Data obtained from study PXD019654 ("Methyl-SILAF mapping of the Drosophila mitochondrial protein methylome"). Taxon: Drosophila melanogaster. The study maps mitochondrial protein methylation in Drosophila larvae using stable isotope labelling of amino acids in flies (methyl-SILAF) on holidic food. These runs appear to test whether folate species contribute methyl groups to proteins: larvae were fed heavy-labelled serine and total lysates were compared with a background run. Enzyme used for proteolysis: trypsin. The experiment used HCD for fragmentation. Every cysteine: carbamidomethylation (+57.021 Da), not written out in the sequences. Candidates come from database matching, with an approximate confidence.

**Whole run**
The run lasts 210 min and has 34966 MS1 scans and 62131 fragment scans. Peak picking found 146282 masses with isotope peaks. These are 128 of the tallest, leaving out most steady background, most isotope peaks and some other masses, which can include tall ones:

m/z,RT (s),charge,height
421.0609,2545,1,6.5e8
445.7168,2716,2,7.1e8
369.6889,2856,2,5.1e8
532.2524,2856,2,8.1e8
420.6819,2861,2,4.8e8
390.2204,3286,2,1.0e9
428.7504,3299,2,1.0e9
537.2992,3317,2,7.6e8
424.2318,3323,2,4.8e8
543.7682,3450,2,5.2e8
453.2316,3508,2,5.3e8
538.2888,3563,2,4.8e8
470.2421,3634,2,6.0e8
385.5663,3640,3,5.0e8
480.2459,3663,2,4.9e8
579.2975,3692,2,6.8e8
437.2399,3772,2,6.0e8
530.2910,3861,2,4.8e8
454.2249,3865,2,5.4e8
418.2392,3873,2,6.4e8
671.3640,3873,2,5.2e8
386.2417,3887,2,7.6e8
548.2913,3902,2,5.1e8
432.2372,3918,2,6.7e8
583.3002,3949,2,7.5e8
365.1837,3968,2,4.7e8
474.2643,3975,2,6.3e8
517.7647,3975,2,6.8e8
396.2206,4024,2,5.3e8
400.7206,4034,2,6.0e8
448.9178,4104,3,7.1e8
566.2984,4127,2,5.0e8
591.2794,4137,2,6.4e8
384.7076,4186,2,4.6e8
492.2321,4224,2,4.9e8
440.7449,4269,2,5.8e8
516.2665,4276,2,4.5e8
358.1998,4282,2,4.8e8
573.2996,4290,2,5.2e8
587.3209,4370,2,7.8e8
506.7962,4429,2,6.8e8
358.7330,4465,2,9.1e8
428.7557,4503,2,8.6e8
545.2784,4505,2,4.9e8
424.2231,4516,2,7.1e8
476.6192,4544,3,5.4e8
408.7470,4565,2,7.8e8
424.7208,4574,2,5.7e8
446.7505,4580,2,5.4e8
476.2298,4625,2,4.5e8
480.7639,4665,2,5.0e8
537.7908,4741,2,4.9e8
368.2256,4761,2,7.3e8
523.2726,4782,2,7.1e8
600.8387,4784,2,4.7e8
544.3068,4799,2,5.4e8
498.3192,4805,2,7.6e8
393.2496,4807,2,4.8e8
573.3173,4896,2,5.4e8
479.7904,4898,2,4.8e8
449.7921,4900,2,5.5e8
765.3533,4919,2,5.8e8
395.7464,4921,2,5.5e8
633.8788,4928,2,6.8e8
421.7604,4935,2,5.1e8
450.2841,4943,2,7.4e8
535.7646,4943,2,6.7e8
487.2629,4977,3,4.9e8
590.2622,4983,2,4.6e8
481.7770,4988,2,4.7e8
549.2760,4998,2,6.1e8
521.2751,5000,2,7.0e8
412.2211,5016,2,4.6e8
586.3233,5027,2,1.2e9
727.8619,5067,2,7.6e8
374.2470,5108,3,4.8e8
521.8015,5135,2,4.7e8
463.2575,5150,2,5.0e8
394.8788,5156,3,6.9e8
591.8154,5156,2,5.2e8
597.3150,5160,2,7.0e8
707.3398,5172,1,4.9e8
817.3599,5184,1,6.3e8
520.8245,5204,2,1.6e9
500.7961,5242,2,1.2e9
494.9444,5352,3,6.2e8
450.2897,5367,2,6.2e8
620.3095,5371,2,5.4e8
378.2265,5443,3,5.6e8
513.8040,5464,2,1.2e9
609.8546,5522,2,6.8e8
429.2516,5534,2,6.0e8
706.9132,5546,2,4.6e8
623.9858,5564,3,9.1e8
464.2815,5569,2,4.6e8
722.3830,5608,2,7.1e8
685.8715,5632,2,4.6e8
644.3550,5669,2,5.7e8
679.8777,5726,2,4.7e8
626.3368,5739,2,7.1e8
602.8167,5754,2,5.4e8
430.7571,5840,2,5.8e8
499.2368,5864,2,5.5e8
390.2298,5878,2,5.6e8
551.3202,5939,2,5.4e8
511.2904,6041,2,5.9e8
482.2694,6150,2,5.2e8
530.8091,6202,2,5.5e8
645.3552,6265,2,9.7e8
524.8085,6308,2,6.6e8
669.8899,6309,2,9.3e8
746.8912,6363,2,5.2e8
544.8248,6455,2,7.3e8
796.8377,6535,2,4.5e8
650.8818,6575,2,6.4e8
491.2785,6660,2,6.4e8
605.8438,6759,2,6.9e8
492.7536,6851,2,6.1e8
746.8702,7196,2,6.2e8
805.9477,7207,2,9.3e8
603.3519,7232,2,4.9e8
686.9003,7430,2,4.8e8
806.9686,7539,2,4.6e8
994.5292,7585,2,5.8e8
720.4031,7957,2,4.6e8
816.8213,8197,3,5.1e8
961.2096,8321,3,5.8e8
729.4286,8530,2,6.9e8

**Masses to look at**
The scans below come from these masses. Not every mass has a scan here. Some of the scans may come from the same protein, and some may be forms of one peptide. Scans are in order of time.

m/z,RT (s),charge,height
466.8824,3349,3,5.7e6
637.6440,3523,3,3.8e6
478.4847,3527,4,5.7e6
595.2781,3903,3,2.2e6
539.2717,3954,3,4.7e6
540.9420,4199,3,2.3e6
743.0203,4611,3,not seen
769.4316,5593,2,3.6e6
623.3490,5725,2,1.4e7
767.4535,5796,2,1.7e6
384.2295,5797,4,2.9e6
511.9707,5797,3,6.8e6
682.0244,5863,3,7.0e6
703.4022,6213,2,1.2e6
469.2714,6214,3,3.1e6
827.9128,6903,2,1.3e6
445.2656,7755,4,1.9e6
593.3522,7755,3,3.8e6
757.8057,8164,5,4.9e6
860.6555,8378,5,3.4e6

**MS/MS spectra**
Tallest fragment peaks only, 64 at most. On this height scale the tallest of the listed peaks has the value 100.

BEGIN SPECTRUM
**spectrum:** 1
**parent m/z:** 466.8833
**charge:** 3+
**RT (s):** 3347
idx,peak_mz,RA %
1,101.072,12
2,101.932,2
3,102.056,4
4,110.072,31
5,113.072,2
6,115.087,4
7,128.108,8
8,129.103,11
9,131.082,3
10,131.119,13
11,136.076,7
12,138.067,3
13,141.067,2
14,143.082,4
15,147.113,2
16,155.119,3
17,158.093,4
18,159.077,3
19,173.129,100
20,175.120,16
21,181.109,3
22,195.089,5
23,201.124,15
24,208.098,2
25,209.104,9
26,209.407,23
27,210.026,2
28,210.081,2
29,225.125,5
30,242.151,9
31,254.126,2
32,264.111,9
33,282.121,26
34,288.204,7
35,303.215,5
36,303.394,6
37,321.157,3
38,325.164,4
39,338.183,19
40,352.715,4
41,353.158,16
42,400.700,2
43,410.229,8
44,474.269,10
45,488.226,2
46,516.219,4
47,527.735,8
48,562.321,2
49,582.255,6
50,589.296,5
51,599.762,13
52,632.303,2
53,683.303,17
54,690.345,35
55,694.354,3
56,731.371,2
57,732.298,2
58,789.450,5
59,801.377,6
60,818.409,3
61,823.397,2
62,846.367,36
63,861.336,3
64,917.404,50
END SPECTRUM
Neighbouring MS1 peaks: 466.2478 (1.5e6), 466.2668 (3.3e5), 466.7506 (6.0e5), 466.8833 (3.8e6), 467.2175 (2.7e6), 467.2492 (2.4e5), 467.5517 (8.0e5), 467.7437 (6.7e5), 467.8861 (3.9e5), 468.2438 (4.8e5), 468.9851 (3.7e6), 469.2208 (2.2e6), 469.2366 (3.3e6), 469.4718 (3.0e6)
Peak assignments: 102.056 [Imm-E] | 110.072 [Imm-H] | 136.076 [Imm-Y] | 158.093 [y1-NH3] | 173.129 [a2] | 175.120 [y1] | 181.109 [int(HA-CO)] | 195.089 [int(GH)] | 201.124 [b2] | 209.104 [int(HA)] | 264.111 [int(SGH-H2O)] | 282.121 [int(SGH)] | 321.157 [y2-NH3] | 338.183 [y2] | 353.158 [int(SGHA)] | 527.735 [y8++] | 582.255 [y4] | 599.762 [y10++] | 683.303 [y5] | 846.367 [y6] | 917.404 [y7]
Possible peptides: {"TVSGHAYTDEYR": 0.99}
Probable second peptide in the scan: LQTDGELR (2+), giving 242.151 [b2] | 288.204 [y2] | 474.269 [y4] | 589.296 [y5] | 690.345 [y6] | 818.409 [y7]

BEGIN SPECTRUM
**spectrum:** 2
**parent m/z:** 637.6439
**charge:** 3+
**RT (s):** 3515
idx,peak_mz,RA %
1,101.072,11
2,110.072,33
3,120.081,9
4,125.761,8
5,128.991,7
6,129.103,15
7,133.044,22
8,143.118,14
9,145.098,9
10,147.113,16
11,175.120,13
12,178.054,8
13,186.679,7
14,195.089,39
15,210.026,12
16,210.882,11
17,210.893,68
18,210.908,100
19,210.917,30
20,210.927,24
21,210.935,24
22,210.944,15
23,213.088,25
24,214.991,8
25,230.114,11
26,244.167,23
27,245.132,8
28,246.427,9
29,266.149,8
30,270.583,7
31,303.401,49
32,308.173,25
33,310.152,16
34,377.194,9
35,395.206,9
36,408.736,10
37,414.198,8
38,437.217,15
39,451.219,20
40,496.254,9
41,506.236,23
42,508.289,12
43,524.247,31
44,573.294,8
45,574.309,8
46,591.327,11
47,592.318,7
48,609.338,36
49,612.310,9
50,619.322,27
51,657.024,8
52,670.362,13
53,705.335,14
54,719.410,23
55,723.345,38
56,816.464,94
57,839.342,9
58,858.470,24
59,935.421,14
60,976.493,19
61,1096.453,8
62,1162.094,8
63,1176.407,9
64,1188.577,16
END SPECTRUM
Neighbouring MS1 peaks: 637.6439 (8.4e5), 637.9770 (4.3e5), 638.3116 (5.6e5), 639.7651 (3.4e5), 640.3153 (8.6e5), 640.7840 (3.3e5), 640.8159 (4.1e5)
Peak assignments: 101.072 [Imm-Q] | 110.072 [Imm-H] | 120.081 [Imm-F] | 129.103 [y1-H2O] | 133.044 [Imm-C(cam)] | 145.098 [a2] | 147.113 [y1] | 310.152 [b3] | 408.736 [y7++] | 414.198 [int(PSTQ)] | 670.362 [int(PPEFAK)] | 705.335 [b7-H2O] | 719.410 [y6] | 723.345 [b7] | 816.464 [y7] | 935.421 [b9] | 976.493 [y8] | 1188.577 [y10]
Possible peptides: {"ATHPSTQPDCPPEFAKK": 0.90}

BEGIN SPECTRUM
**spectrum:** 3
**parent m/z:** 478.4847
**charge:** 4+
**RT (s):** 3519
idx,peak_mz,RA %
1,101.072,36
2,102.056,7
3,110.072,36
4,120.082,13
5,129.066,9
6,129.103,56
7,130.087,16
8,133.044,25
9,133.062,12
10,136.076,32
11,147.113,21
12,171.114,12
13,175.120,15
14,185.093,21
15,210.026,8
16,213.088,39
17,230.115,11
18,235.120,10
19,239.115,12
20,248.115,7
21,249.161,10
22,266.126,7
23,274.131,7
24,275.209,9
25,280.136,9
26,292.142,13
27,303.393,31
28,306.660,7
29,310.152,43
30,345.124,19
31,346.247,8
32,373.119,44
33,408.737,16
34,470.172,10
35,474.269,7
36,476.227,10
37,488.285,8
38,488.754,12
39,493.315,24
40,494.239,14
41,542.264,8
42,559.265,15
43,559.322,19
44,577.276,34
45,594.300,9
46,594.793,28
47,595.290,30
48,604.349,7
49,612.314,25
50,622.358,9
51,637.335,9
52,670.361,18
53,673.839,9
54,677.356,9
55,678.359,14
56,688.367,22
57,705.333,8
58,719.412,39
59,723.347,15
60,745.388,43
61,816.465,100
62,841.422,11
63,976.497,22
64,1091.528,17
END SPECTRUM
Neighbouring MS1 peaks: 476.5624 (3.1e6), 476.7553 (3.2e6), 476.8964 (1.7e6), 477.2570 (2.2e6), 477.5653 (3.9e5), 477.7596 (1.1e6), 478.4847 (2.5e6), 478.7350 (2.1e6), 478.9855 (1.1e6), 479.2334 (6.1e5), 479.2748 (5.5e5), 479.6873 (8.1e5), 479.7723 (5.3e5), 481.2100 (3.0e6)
The same neutral mass as scan 2, in a different charge state and at about the same time. Recurring here: scan 2's b3, b7, y1, y6, y7, y7++ and y8.
Peak assignments: 101.072 [Imm-Q] | 102.056 [Imm-E] | 110.072 [Imm-H] | 120.082 [Imm-F] | 129.103 [y1-H2O] | 130.087 [y1-NH3] | 133.044 [Imm-C(cam)] | 147.113 [y1] | 185.093 [int(PS)] | 213.088 [int(PD)] | 230.115 [int(TQ)] | 235.120 [int(HP)] | 239.115 [int(TH)] | 275.209 [y2] | 292.142 [b3-H2O] | 310.152 [b3] | 346.247 [y3] | 373.119 [int(PDC)] | 408.737 [y7++] | 470.172 [int(PDCP)] | 476.227 [b5-H2O] | 488.754 [y8++] | 493.315 [y4] | 494.239 [b5] | 542.264 [int(PPEFA)] | 577.276 [b6-H2O] | 594.793 [y10++] | 595.290 [b6] | 604.349 [y5-H2O] | 622.358 [y5] | 670.361 [int(PPEFAK)] | 705.333 [b7-H2O] | 719.412 [y6] | 723.347 [b7] | 816.465 [y7] | 976.497 [y8] | 1091.528 [y9]
Possible peptides: {"ATHPSTQPDCPPEFAKK": 0.99}

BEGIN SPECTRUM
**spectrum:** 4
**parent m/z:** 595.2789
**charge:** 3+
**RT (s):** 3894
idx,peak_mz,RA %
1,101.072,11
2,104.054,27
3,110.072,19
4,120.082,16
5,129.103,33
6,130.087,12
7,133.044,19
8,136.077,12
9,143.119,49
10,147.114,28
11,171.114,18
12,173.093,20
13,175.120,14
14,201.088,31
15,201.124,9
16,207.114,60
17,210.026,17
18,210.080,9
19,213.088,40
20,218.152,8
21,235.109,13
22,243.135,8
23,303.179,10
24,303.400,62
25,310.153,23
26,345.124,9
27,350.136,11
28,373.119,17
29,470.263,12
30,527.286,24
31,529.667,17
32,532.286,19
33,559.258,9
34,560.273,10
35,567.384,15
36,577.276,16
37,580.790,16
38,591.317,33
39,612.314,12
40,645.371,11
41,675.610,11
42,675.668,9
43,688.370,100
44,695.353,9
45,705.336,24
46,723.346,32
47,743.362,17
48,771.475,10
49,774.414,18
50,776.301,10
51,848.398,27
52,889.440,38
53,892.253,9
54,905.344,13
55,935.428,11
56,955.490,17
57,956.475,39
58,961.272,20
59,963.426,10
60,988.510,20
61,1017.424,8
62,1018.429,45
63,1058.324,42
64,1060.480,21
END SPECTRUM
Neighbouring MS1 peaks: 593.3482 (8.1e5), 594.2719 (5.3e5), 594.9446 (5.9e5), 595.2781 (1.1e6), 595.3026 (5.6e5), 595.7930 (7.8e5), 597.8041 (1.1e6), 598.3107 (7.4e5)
Peak assignments: 101.072 [Imm-Q] | 110.072 [Imm-H] | 120.082 [Imm-F] | 129.103 [y1-H2O] | 130.087 [y1-NH3] | 133.044 [Imm-C(cam)] | 147.114 [y1] | 173.093 [b2] | 201.124 [y2-NH3] | 218.152 [y2] | 310.153 [b3] | 373.119 [int(PDC)] | 577.276 [b6-H2O] | 591.317 [y5] | 688.370 [y6] | 695.353 [a7] | 705.336 [b7-H2O] | 723.346 [b7] | 848.398 [y7] | 935.428 [b9] | 963.426 [y8] | 1060.480 [y9]
Possible peptides: {"ATHPSTQPDCPPEFAK selected as M+1": 0.99}

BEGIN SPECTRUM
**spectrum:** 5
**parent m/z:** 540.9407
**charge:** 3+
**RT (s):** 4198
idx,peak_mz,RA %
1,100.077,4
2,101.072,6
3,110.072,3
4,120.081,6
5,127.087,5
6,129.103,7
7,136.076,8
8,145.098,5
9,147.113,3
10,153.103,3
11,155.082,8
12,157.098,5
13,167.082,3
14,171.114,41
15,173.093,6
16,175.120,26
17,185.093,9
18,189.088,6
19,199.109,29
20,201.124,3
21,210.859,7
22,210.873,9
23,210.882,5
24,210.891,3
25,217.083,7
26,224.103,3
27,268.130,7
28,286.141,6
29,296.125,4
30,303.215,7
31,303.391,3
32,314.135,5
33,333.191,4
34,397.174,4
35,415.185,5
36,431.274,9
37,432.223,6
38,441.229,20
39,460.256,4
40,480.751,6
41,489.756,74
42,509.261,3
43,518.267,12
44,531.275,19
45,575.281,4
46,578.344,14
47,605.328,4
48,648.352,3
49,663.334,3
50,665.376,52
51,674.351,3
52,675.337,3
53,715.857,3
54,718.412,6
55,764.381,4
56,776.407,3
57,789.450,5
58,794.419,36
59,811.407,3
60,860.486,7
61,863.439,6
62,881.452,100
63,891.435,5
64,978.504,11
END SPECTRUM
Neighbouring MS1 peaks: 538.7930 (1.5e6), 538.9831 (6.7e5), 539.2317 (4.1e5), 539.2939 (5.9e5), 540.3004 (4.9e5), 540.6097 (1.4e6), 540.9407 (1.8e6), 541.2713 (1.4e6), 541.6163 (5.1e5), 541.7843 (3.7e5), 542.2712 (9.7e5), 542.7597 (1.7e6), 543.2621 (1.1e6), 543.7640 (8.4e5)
Peak assignments: 110.072 [Imm-H] | 120.081 [Imm-F] | 175.120 [y1] | 460.256 [y4] | 575.281 [y5] | 674.351 [y6] | 811.407 [y7]
Possible peptides: {"APGNSHFVHVDVGER": 0.45, "ATQAEMQAALESNKK selected as M+1": 0.25}

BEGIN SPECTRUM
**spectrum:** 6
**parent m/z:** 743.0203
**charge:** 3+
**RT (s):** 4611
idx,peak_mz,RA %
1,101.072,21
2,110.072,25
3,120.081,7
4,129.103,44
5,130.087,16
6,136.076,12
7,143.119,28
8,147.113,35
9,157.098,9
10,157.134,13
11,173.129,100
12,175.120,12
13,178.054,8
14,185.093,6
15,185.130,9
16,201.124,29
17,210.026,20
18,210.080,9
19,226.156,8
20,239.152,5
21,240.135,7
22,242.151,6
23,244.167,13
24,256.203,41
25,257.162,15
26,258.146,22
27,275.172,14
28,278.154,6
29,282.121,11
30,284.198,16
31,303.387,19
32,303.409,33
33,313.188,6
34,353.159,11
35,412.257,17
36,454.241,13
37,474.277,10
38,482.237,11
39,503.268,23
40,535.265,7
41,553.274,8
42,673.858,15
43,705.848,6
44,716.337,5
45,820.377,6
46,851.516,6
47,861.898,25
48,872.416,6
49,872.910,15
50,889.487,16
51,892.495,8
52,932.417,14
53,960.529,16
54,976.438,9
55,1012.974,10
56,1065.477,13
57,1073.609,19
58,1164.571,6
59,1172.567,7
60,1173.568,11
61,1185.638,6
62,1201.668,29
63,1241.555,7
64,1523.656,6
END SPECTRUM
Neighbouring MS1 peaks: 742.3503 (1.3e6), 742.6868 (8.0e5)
Peak assignments: 101.072 [Imm-Q] | 110.072 [Imm-H] | 129.103 [y1-H2O] | 130.087 [y1-NH3] | 136.076 [Imm-Y] | 147.113 [y1] | 173.129 [a2] | 201.124 [b2] | 257.162 [y2-H2O] | 258.146 [y2-NH3] | 275.172 [y2] | 282.121 [int(SGH)] | 353.159 [int(SGHA)] | 454.241 [a5] | 482.237 [b5] | 503.268 [y4] | 535.265 [b6-H2O] | 553.274 [b6] | 716.337 [b7] | 861.898 [b15++] | 872.416 [y14++] | 872.910 [y14++ M+1] | 932.417 [b9] | 1012.974 [y17++] | 1164.571 [y9]
Possible peptides: {"TVSGHAYTDEYREVNPMQK selected as M+2": 0.99}

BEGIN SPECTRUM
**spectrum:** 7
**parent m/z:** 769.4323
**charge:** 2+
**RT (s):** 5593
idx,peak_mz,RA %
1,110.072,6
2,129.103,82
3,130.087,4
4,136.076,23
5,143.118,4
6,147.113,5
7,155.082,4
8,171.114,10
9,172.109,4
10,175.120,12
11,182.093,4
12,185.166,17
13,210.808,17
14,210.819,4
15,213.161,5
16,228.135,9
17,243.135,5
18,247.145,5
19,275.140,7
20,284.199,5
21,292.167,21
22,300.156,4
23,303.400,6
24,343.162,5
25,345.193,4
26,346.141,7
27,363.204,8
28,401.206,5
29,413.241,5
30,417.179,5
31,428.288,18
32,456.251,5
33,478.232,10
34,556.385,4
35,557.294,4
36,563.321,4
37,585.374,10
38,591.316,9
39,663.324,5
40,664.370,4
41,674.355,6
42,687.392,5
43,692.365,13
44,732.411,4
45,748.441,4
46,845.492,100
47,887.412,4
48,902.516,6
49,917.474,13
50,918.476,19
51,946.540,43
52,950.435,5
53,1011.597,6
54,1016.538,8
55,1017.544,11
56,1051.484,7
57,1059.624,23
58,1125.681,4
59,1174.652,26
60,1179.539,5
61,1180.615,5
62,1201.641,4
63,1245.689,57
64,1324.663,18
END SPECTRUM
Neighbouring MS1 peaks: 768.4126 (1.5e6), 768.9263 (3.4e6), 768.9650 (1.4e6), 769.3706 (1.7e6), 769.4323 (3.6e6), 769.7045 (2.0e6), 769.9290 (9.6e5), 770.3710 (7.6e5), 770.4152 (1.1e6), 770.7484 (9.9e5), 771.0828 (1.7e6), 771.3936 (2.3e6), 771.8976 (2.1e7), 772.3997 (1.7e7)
Peak assignments: 136.076 [Imm-Y] | 175.120 [y1] | 185.166 [int(IV-CO)] | 213.161 [int(IV)] | 275.140 [b2-NH3] | 292.167 [b2] | 300.156 [int(ADL)] | 345.193 [b3-H2O] | 363.204 [b3] | 401.206 [int(ADLT)] | 478.232 [b4] | 563.321 [a5] | 585.374 [y5] | 591.316 [b5] | 664.370 [a6] | 674.355 [b6-H2O] | 687.392 [y12++] | 692.365 [b6] | 748.441 [y6] | 845.492 [y7] | 946.540 [y8] | 1059.624 [y9] | 1174.652 [y10] | 1245.689 [y11]
Possible peptides: {"YKADLTPYPTIVR selected as M+1": 0.99}

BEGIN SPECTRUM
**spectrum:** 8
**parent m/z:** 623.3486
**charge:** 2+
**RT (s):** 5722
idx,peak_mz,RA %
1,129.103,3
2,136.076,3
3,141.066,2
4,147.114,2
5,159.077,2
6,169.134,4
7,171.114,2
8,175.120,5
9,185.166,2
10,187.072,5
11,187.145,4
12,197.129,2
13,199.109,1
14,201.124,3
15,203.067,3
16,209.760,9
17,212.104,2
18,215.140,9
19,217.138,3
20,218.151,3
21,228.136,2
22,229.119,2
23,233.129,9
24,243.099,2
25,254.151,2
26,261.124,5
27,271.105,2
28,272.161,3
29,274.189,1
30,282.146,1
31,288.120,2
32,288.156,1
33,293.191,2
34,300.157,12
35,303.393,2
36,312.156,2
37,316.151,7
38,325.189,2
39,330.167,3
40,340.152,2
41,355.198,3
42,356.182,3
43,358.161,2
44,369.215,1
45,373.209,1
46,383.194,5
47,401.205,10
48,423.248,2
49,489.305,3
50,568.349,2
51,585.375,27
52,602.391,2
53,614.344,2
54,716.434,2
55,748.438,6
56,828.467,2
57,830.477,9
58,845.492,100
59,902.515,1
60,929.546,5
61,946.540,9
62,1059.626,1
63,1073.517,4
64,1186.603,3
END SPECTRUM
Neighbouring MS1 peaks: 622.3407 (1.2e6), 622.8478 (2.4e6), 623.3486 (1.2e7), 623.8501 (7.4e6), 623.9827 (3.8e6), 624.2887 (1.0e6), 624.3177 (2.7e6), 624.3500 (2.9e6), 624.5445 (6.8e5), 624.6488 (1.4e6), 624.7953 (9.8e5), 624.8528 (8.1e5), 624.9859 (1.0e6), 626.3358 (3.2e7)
Peak assignments: 136.076 [Imm-Y] | 159.077 [a2] | 171.114 [int(TP-CO)] | 175.120 [y1] | 187.072 [b2] | 187.145 [int(LT-CO)] | 197.129 [int(LT-H2O)] | 199.109 [int(TP)] | 201.124 [int(DL-CO)] | 215.140 [int(LT)] | 229.119 [int(DL)] | 233.129 [int(PY-CO)] | 261.124 [int(PY)] | 272.161 [a3] | 274.189 [y2] | 282.146 [b3-H2O] | 293.191 [y5++] | 300.157 [b3] | 312.156 [int(DLT-H2O)] | 330.167 [int(DLT)] | 373.209 [a4] | 383.194 [b4-H2O] | 401.205 [b4] | 423.248 [y7++] | 568.349 [y5-NH3] | 585.375 [y5] | 614.344 [parent-H2O++] | 748.438 [y6] | 828.467 [y7-NH3] | 845.492 [y7] | 946.540 [y8] | 1059.626 [y9]
Possible peptides: {"ADLTPYPTIVR": 0.99}

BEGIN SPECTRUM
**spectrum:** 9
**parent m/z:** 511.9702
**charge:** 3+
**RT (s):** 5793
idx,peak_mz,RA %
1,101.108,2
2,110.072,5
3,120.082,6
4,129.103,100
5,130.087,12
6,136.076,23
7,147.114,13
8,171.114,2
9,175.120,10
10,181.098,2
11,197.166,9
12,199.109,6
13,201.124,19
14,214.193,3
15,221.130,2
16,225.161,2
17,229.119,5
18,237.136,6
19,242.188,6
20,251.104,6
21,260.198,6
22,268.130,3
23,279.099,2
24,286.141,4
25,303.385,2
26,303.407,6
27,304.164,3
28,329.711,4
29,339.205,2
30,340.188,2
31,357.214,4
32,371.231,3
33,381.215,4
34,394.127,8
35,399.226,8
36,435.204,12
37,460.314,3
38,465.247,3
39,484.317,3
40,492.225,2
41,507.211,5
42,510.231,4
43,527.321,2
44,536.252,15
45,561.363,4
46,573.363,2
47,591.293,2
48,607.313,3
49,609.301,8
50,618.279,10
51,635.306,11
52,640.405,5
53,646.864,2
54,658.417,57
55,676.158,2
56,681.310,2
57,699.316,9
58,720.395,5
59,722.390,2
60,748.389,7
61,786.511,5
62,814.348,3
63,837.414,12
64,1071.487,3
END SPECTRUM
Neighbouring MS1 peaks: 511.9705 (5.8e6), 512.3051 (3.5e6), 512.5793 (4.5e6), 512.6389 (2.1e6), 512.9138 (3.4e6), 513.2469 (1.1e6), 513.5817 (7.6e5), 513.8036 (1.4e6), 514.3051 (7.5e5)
Peak assignments: 101.108 [a1] | 129.103 [y1-H2O] | 130.087 [y1-NH3] | 136.076 [Imm-Y] | 147.114 [y1] | 214.193 [a2] | 225.161 [b2-NH3] | 242.188 [b2] | 260.198 [y2] | 268.130 [int(PTS-H2O)] | 286.141 [int(PTS)] | 329.711 [y6++] | 339.205 [b3-H2O] | 340.188 [b3-NH3] | 357.214 [b3] | 394.127 [int(DYD)] | 399.226 [int(PTSL)] | 460.314 [y4] | 507.211 [int(IDYD)] | 561.363 [y5] | 607.313 [a5] | 618.279 [b5-NH3] | 635.306 [b5] | 640.405 [y6-H2O] | 646.864 [y11++] | 658.417 [y6] | 720.395 [a6] | 748.389 [b6] | 786.511 [y7]
Possible peptides: {"KIDYDIKPTSLLK": 0.99}
Probable second peptide in the scan: DIVHSGLDYTMER (3+), giving 175.120 [y1] | 229.119 [b2] | 304.164 [y2] | 435.204 [y3] | 465.247 [b4] | 536.252 [y4] | 609.301 [b6] | 699.316 [y5] | 722.390 [b7] | 814.348 [y6] | 837.414 [b8] | 1071.487 [y9]

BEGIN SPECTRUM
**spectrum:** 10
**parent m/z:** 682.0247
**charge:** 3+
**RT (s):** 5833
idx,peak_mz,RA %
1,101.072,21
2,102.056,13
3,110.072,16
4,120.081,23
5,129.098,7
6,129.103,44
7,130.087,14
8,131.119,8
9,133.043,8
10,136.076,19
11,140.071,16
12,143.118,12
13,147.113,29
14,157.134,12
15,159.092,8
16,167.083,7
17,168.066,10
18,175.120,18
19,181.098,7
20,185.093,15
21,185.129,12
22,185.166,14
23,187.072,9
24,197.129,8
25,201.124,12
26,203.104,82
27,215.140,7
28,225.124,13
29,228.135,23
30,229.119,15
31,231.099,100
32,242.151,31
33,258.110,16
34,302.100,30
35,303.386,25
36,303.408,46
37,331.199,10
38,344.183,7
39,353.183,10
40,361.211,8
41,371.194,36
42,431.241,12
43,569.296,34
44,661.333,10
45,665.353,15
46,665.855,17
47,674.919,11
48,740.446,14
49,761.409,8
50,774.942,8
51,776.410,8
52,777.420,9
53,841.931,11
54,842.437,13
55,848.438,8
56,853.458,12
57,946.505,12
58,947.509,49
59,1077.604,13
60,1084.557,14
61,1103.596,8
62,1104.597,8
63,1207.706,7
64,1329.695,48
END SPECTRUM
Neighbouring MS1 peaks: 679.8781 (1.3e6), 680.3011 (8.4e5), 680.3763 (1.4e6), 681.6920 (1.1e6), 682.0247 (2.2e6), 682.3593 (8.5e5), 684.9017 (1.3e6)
Peak assignments: none
Possible peptides: no reliable match

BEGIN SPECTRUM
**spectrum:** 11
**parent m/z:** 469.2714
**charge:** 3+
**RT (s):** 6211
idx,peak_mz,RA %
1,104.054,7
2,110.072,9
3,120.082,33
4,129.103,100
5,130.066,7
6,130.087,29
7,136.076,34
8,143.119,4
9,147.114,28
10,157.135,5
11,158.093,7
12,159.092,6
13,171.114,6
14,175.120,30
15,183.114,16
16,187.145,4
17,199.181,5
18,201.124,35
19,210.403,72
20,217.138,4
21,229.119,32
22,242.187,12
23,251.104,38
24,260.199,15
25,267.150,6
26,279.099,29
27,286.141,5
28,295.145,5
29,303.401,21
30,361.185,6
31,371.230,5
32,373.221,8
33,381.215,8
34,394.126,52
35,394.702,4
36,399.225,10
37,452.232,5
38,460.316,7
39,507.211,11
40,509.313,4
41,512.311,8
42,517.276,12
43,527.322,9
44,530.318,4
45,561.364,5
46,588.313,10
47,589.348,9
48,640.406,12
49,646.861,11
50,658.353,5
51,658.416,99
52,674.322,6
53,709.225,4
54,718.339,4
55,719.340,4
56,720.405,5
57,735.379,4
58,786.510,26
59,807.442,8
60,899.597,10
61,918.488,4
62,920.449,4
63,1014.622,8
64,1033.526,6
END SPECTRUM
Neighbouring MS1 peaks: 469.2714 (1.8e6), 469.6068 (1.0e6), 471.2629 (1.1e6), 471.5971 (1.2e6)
Compared with scan 9, this peptide measures about 128.10 Da lighter. Shared peaks include that scan's y1, y2, y4, y5, y6, y7 and y11++. Moved by the same mass: scan 9's b3 to 229.119 (b2 here), b5 to 507.211 (b4 here).
Peak assignments: 129.103 [y1-H2O] | 130.087 [y1-NH3] | 136.076 [Imm-Y] | 147.114 [y1] | 187.145 [y3++] | 201.124 [a2] | 229.119 [b2] | 242.187 [y2-H2O] | 260.199 [y2] | 286.141 [int(PTS)] | 394.126 [int(DYD)] | 399.225 [int(PTSL)] | 460.316 [y4] | 507.211 [b4] | 512.311 [int(PTSLL)] | 561.364 [y5] | 589.348 [y10++] | 640.406 [y6-H2O] | 646.861 [y11++] | 658.416 [y6] | 786.510 [y7] | 899.597 [y8] | 1014.622 [y9] | 1033.526 [b9]
Possible peptides: {"IDYDIKPTSLLK": 0.99}

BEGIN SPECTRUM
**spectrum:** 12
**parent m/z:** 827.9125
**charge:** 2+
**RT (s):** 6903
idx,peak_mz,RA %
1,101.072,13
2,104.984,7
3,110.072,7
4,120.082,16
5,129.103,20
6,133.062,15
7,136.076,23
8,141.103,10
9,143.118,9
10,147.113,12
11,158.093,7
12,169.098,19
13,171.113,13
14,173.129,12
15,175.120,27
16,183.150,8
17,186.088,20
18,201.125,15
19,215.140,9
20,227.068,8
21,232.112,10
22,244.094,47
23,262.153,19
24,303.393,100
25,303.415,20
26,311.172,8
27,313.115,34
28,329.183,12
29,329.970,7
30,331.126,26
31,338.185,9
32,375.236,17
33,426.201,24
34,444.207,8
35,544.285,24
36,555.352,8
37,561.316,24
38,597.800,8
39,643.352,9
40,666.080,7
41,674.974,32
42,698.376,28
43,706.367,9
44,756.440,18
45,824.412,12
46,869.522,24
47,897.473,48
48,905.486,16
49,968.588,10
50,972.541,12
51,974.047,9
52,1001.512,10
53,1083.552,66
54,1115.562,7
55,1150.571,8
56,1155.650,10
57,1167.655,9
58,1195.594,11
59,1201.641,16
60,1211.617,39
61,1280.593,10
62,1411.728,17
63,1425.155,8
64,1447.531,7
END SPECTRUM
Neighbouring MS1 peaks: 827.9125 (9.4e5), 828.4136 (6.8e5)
Peak assignments: 101.072 [Imm-Q] | 110.072 [Imm-H] | 158.093 [y1-NH3] | 173.129 [int(SL-CO)] | 175.120 [y1] | 201.125 [int(SL)] | 227.068 [b2-NH3] | 244.094 [b2] | 262.153 [y2] | 311.172 [int(QSL-H2O)] | 313.115 [b3-H2O] | 329.183 [int(QSL)] | 331.126 [b3] | 375.236 [y3] | 426.201 [b4-H2O] | 444.207 [b4] | 544.285 [y4-NH3] | 561.316 [y4] | 597.800 [y9-NH3++] | 698.376 [y5] | 706.367 [y11++] | 897.473 [y7] | 1083.552 [y8] | 1211.617 [y9] | 1280.593 [b10] | 1411.728 [y11]
Possible peptides: {"DQSLQWAQHWISR": 0.99}

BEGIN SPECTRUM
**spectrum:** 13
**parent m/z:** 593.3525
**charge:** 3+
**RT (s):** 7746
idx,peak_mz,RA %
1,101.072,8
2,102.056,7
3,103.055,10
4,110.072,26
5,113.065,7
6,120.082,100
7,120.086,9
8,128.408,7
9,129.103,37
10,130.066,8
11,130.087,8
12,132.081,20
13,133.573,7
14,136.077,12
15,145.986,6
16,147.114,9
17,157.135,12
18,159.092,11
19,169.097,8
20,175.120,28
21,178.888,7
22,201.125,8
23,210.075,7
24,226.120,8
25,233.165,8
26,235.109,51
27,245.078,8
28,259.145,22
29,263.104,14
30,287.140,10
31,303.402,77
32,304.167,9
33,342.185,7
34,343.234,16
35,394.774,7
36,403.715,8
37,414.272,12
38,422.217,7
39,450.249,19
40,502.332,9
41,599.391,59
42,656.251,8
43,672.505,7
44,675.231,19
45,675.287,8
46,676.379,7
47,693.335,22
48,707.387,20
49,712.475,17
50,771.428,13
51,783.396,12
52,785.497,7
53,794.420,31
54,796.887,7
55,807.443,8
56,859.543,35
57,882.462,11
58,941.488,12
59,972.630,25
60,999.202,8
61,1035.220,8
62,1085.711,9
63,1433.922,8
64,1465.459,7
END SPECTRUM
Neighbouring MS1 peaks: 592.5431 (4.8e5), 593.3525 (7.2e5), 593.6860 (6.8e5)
Peak assignments: 110.072 [Imm-H] | 120.082 [Imm-F] | 175.120 [y1] | 226.120 [b2-H2O] | 403.715 [b7++] | 599.391 [y5] | 676.379 [int(PNTHLI)] | 693.335 [b6] | 712.475 [y6] | 859.543 [y7] | 972.630 [y8] | 1085.711 [y9]
Possible peptides: {"KDPNTHLIFLPTLLR": 0.99}

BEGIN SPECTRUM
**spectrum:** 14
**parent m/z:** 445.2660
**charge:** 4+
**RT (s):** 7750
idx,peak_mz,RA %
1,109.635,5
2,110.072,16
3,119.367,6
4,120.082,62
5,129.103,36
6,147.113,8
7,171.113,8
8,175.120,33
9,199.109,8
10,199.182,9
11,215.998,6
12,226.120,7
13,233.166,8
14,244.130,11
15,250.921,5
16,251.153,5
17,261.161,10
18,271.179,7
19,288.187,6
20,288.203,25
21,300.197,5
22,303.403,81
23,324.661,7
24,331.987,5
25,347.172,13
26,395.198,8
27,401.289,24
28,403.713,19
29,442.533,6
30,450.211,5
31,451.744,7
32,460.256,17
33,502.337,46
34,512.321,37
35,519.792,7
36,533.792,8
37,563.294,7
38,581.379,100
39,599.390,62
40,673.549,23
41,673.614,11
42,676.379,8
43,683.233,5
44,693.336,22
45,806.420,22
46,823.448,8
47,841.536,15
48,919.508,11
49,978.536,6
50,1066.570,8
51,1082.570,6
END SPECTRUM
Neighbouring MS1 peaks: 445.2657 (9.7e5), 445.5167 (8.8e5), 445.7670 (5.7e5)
The same neutral mass as scan 13, in a different charge state and at about the same time. Recurring here: scan 13's b6, b7++, y1 and y5.
Peak assignments: 110.072 [Imm-H] | 120.082 [Imm-F] | 171.113 [int(PT-CO)] | 175.120 [y1] | 199.109 [int(PT)] | 226.120 [b2-H2O] | 233.166 [int(IF-CO)] | 244.130 [b2] | 251.153 [int(HL)] | 261.161 [int(IF)] | 271.179 [y2-NH3] | 288.203 [y2] | 300.197 [y5++] | 347.172 [b6++] | 395.198 [b7-NH3++] | 401.289 [y3] | 403.713 [b7++] | 450.211 [int(PNTH)] | 451.744 [b8-NH3++] | 460.256 [b8++] | 502.337 [y4] | 533.792 [b9++] | 563.294 [int(PNTHL)] | 581.379 [y5-H2O] | 599.390 [y5] | 676.379 [int(PNTHLI)] | 693.336 [b6] | 806.420 [b7] | 841.536 [y7-H2O] | 919.508 [b8] | 1066.570 [b9]
Possible peptides: {"KDPNTHLIFLPTLLR": 0.99}

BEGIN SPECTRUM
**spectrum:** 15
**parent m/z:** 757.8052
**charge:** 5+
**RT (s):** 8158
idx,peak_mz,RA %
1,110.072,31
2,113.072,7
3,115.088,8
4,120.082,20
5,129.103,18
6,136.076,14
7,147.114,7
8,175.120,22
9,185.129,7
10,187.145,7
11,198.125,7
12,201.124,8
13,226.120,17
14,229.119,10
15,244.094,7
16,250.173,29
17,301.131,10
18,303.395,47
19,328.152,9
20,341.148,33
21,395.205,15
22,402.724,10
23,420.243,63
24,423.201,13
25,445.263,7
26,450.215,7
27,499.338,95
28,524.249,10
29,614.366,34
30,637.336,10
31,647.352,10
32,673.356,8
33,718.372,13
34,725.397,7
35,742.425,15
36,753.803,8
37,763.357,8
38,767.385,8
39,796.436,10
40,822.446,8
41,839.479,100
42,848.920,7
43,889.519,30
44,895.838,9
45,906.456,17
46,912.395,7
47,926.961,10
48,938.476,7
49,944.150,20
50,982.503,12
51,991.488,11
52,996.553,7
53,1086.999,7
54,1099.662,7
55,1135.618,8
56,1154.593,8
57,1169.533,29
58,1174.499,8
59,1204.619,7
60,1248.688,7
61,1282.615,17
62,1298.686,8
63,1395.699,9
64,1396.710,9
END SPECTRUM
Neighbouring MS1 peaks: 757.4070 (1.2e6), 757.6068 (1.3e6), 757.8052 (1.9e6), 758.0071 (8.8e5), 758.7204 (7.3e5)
Peak assignments: 110.072 [Imm-H] | 136.076 [Imm-Y] | 175.120 [y1] | 185.129 [int(AI)] | 198.125 [int(PQ-CO)] | 201.124 [a2] | 226.120 [int(PQ)] | 229.119 [b2] | 244.094 [int(QD)] | 250.173 [y4++] | 301.131 [int(HY)] | 341.148 [int(PQD)] | 395.205 [a4] | 420.243 [y7++] | 423.201 [b4] | 499.338 [y4] | 524.249 [b5] | 614.366 [y5] | 637.336 [b6] | 725.397 [y6-NH3] | 742.425 [y6] | 753.803 [parent-NH3^5] | 796.436 [y20+++] | 822.446 [y7-NH3] | 839.479 [y7] | 906.456 [b24+++] | 912.395 [b8] | 944.150 [b25+++] | 1169.533 [b11] | 1282.615 [b12] | 1395.699 [b13] | 1396.710 [b13 M+1]
Possible peptides: {"IDGHTLCDSVAIIHYLEETRPQPALLPQDPVKR selected as M+3": 0.90}

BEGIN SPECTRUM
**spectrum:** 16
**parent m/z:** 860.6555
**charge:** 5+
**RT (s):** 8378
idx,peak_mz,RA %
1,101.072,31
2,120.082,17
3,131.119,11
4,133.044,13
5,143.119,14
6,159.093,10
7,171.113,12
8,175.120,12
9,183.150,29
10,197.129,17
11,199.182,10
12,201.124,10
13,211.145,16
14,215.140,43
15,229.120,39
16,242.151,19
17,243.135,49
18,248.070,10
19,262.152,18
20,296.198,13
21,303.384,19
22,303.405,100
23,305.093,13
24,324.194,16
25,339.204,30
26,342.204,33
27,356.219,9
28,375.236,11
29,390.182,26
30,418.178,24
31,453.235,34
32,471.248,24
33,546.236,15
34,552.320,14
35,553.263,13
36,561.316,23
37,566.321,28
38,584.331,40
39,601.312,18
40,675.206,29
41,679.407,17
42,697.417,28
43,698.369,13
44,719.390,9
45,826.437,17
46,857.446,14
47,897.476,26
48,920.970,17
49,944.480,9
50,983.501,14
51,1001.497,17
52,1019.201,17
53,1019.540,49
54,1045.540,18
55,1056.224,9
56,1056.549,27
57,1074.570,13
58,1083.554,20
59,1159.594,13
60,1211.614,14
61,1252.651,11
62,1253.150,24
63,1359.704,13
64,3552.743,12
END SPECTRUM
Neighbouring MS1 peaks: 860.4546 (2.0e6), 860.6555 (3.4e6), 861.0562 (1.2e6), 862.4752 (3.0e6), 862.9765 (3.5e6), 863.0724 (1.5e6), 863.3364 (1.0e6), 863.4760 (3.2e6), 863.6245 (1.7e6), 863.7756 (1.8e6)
Peak assignments: 101.072 [Imm-Q] | 133.044 [Imm-C(cam)] | 143.119 [int(GI-CO)] | 159.093 [Imm-W] | 171.113 [int(GI)] | 175.120 [y1] | 183.150 [int(PL-CO)] | 201.124 [int(SL)] | 211.145 [int(PL)] | 215.140 [a2] | 229.120 [int(VE)] | 242.151 [int(IQ)] | 243.135 [b2] | 248.070 [int(CS)] | 262.152 [y2] | 305.093 [int(CSG)] | 324.194 [b3-H2O] | 339.204 [int(IQP)] | 342.204 [b3] | 356.219 [int(ELI)] | 375.236 [y3] | 418.178 [int(ICSG)] | 453.235 [b4-H2O] | 471.248 [b4] | 552.320 [int(PLQNV)] | 561.316 [y4] | 566.321 [b5-H2O] | 584.331 [b5] | 679.407 [b6-H2O] | 697.417 [b6] | 698.369 [y5] | 826.437 [y6] | 857.446 [b7] | 897.476 [y7] | 944.480 [b8] | 983.501 [b9-H2O] | 1001.497 [b9] | 1019.201 [y26+++] | 1019.540 [y26+++ M+1] | 1045.540 [y17++] | 1083.554 [y8] | 1159.594 [y19++] | 1211.614 [y9] | 1252.651 [y21++] | 1253.150 [y21++ M+1]
Possible peptides: {"EIVELICSGIQPLQNVSVLDHIGKDQSLQWAQHWISR selected as M+2": 0.70, "EIVELICSGIQPLQN[Deamidated]VSVLDHIGKDQSLQWAQHWISR selected as M+1": 0.25}

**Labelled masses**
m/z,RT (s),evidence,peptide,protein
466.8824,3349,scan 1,TVSGHAYTDEYR,GstZ1
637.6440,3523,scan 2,ATHPSTQPDCPPEFAKK,GstZ1
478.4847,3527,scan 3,ATHPSTQPDCPPEFAKK,GstZ1
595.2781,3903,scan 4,ATHPSTQPDCPPEFAK selected as M+1,GstZ1
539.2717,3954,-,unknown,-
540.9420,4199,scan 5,APGNSHFVHVDVGER (only a guess),"Thioredoxin domain-containing protein 17 (Q9VMQ9), if the peptide is right"
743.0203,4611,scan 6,TVSGHAYTDEYREVNPMQK selected as M+2,GstZ1
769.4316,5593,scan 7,YKADLTPYPTIVR selected as M+1,GstZ1
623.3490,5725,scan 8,ADLTPYPTIVR,GstZ1
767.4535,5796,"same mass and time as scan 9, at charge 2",KIDYDIKPTSLLK,GstZ1
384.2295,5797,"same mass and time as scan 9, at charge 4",KIDYDIKPTSLLK,GstZ1
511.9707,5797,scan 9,KIDYDIKPTSLLK,GstZ1
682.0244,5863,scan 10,unknown,-
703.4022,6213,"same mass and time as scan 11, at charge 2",IDYDIKPTSLLK,GstZ1
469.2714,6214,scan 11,IDYDIKPTSLLK,GstZ1
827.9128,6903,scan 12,DQSLQWAQHWISR,GstZ1
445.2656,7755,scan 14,KDPNTHLIFLPTLLR,Thioredoxin domain-containing protein 17 (Q9VMQ9)
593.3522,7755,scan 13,KDPNTHLIFLPTLLR,Thioredoxin domain-containing protein 17 (Q9VMQ9)
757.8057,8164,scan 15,IDGHTLCDSVAIIHYLEETRPQPALLPQDPVKR selected as M+3,GstZ1
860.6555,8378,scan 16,EIVELICSGIQPLQNVSVLDHIGKDQSLQWAQHWISR selected as M+2 (uncertain),GstZ1

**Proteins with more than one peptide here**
- Scans 1, 2, 3, 4, 6, 7, 8, 9, 11, 12, 15 and 16: 11 peptides of Probable maleylacetoacetate isomerase 1 (GstZ1, Q9VHD3). These scans cover residues 56-87, 93-125, 130-166, 205-217 and 230-246 of its 246 residues.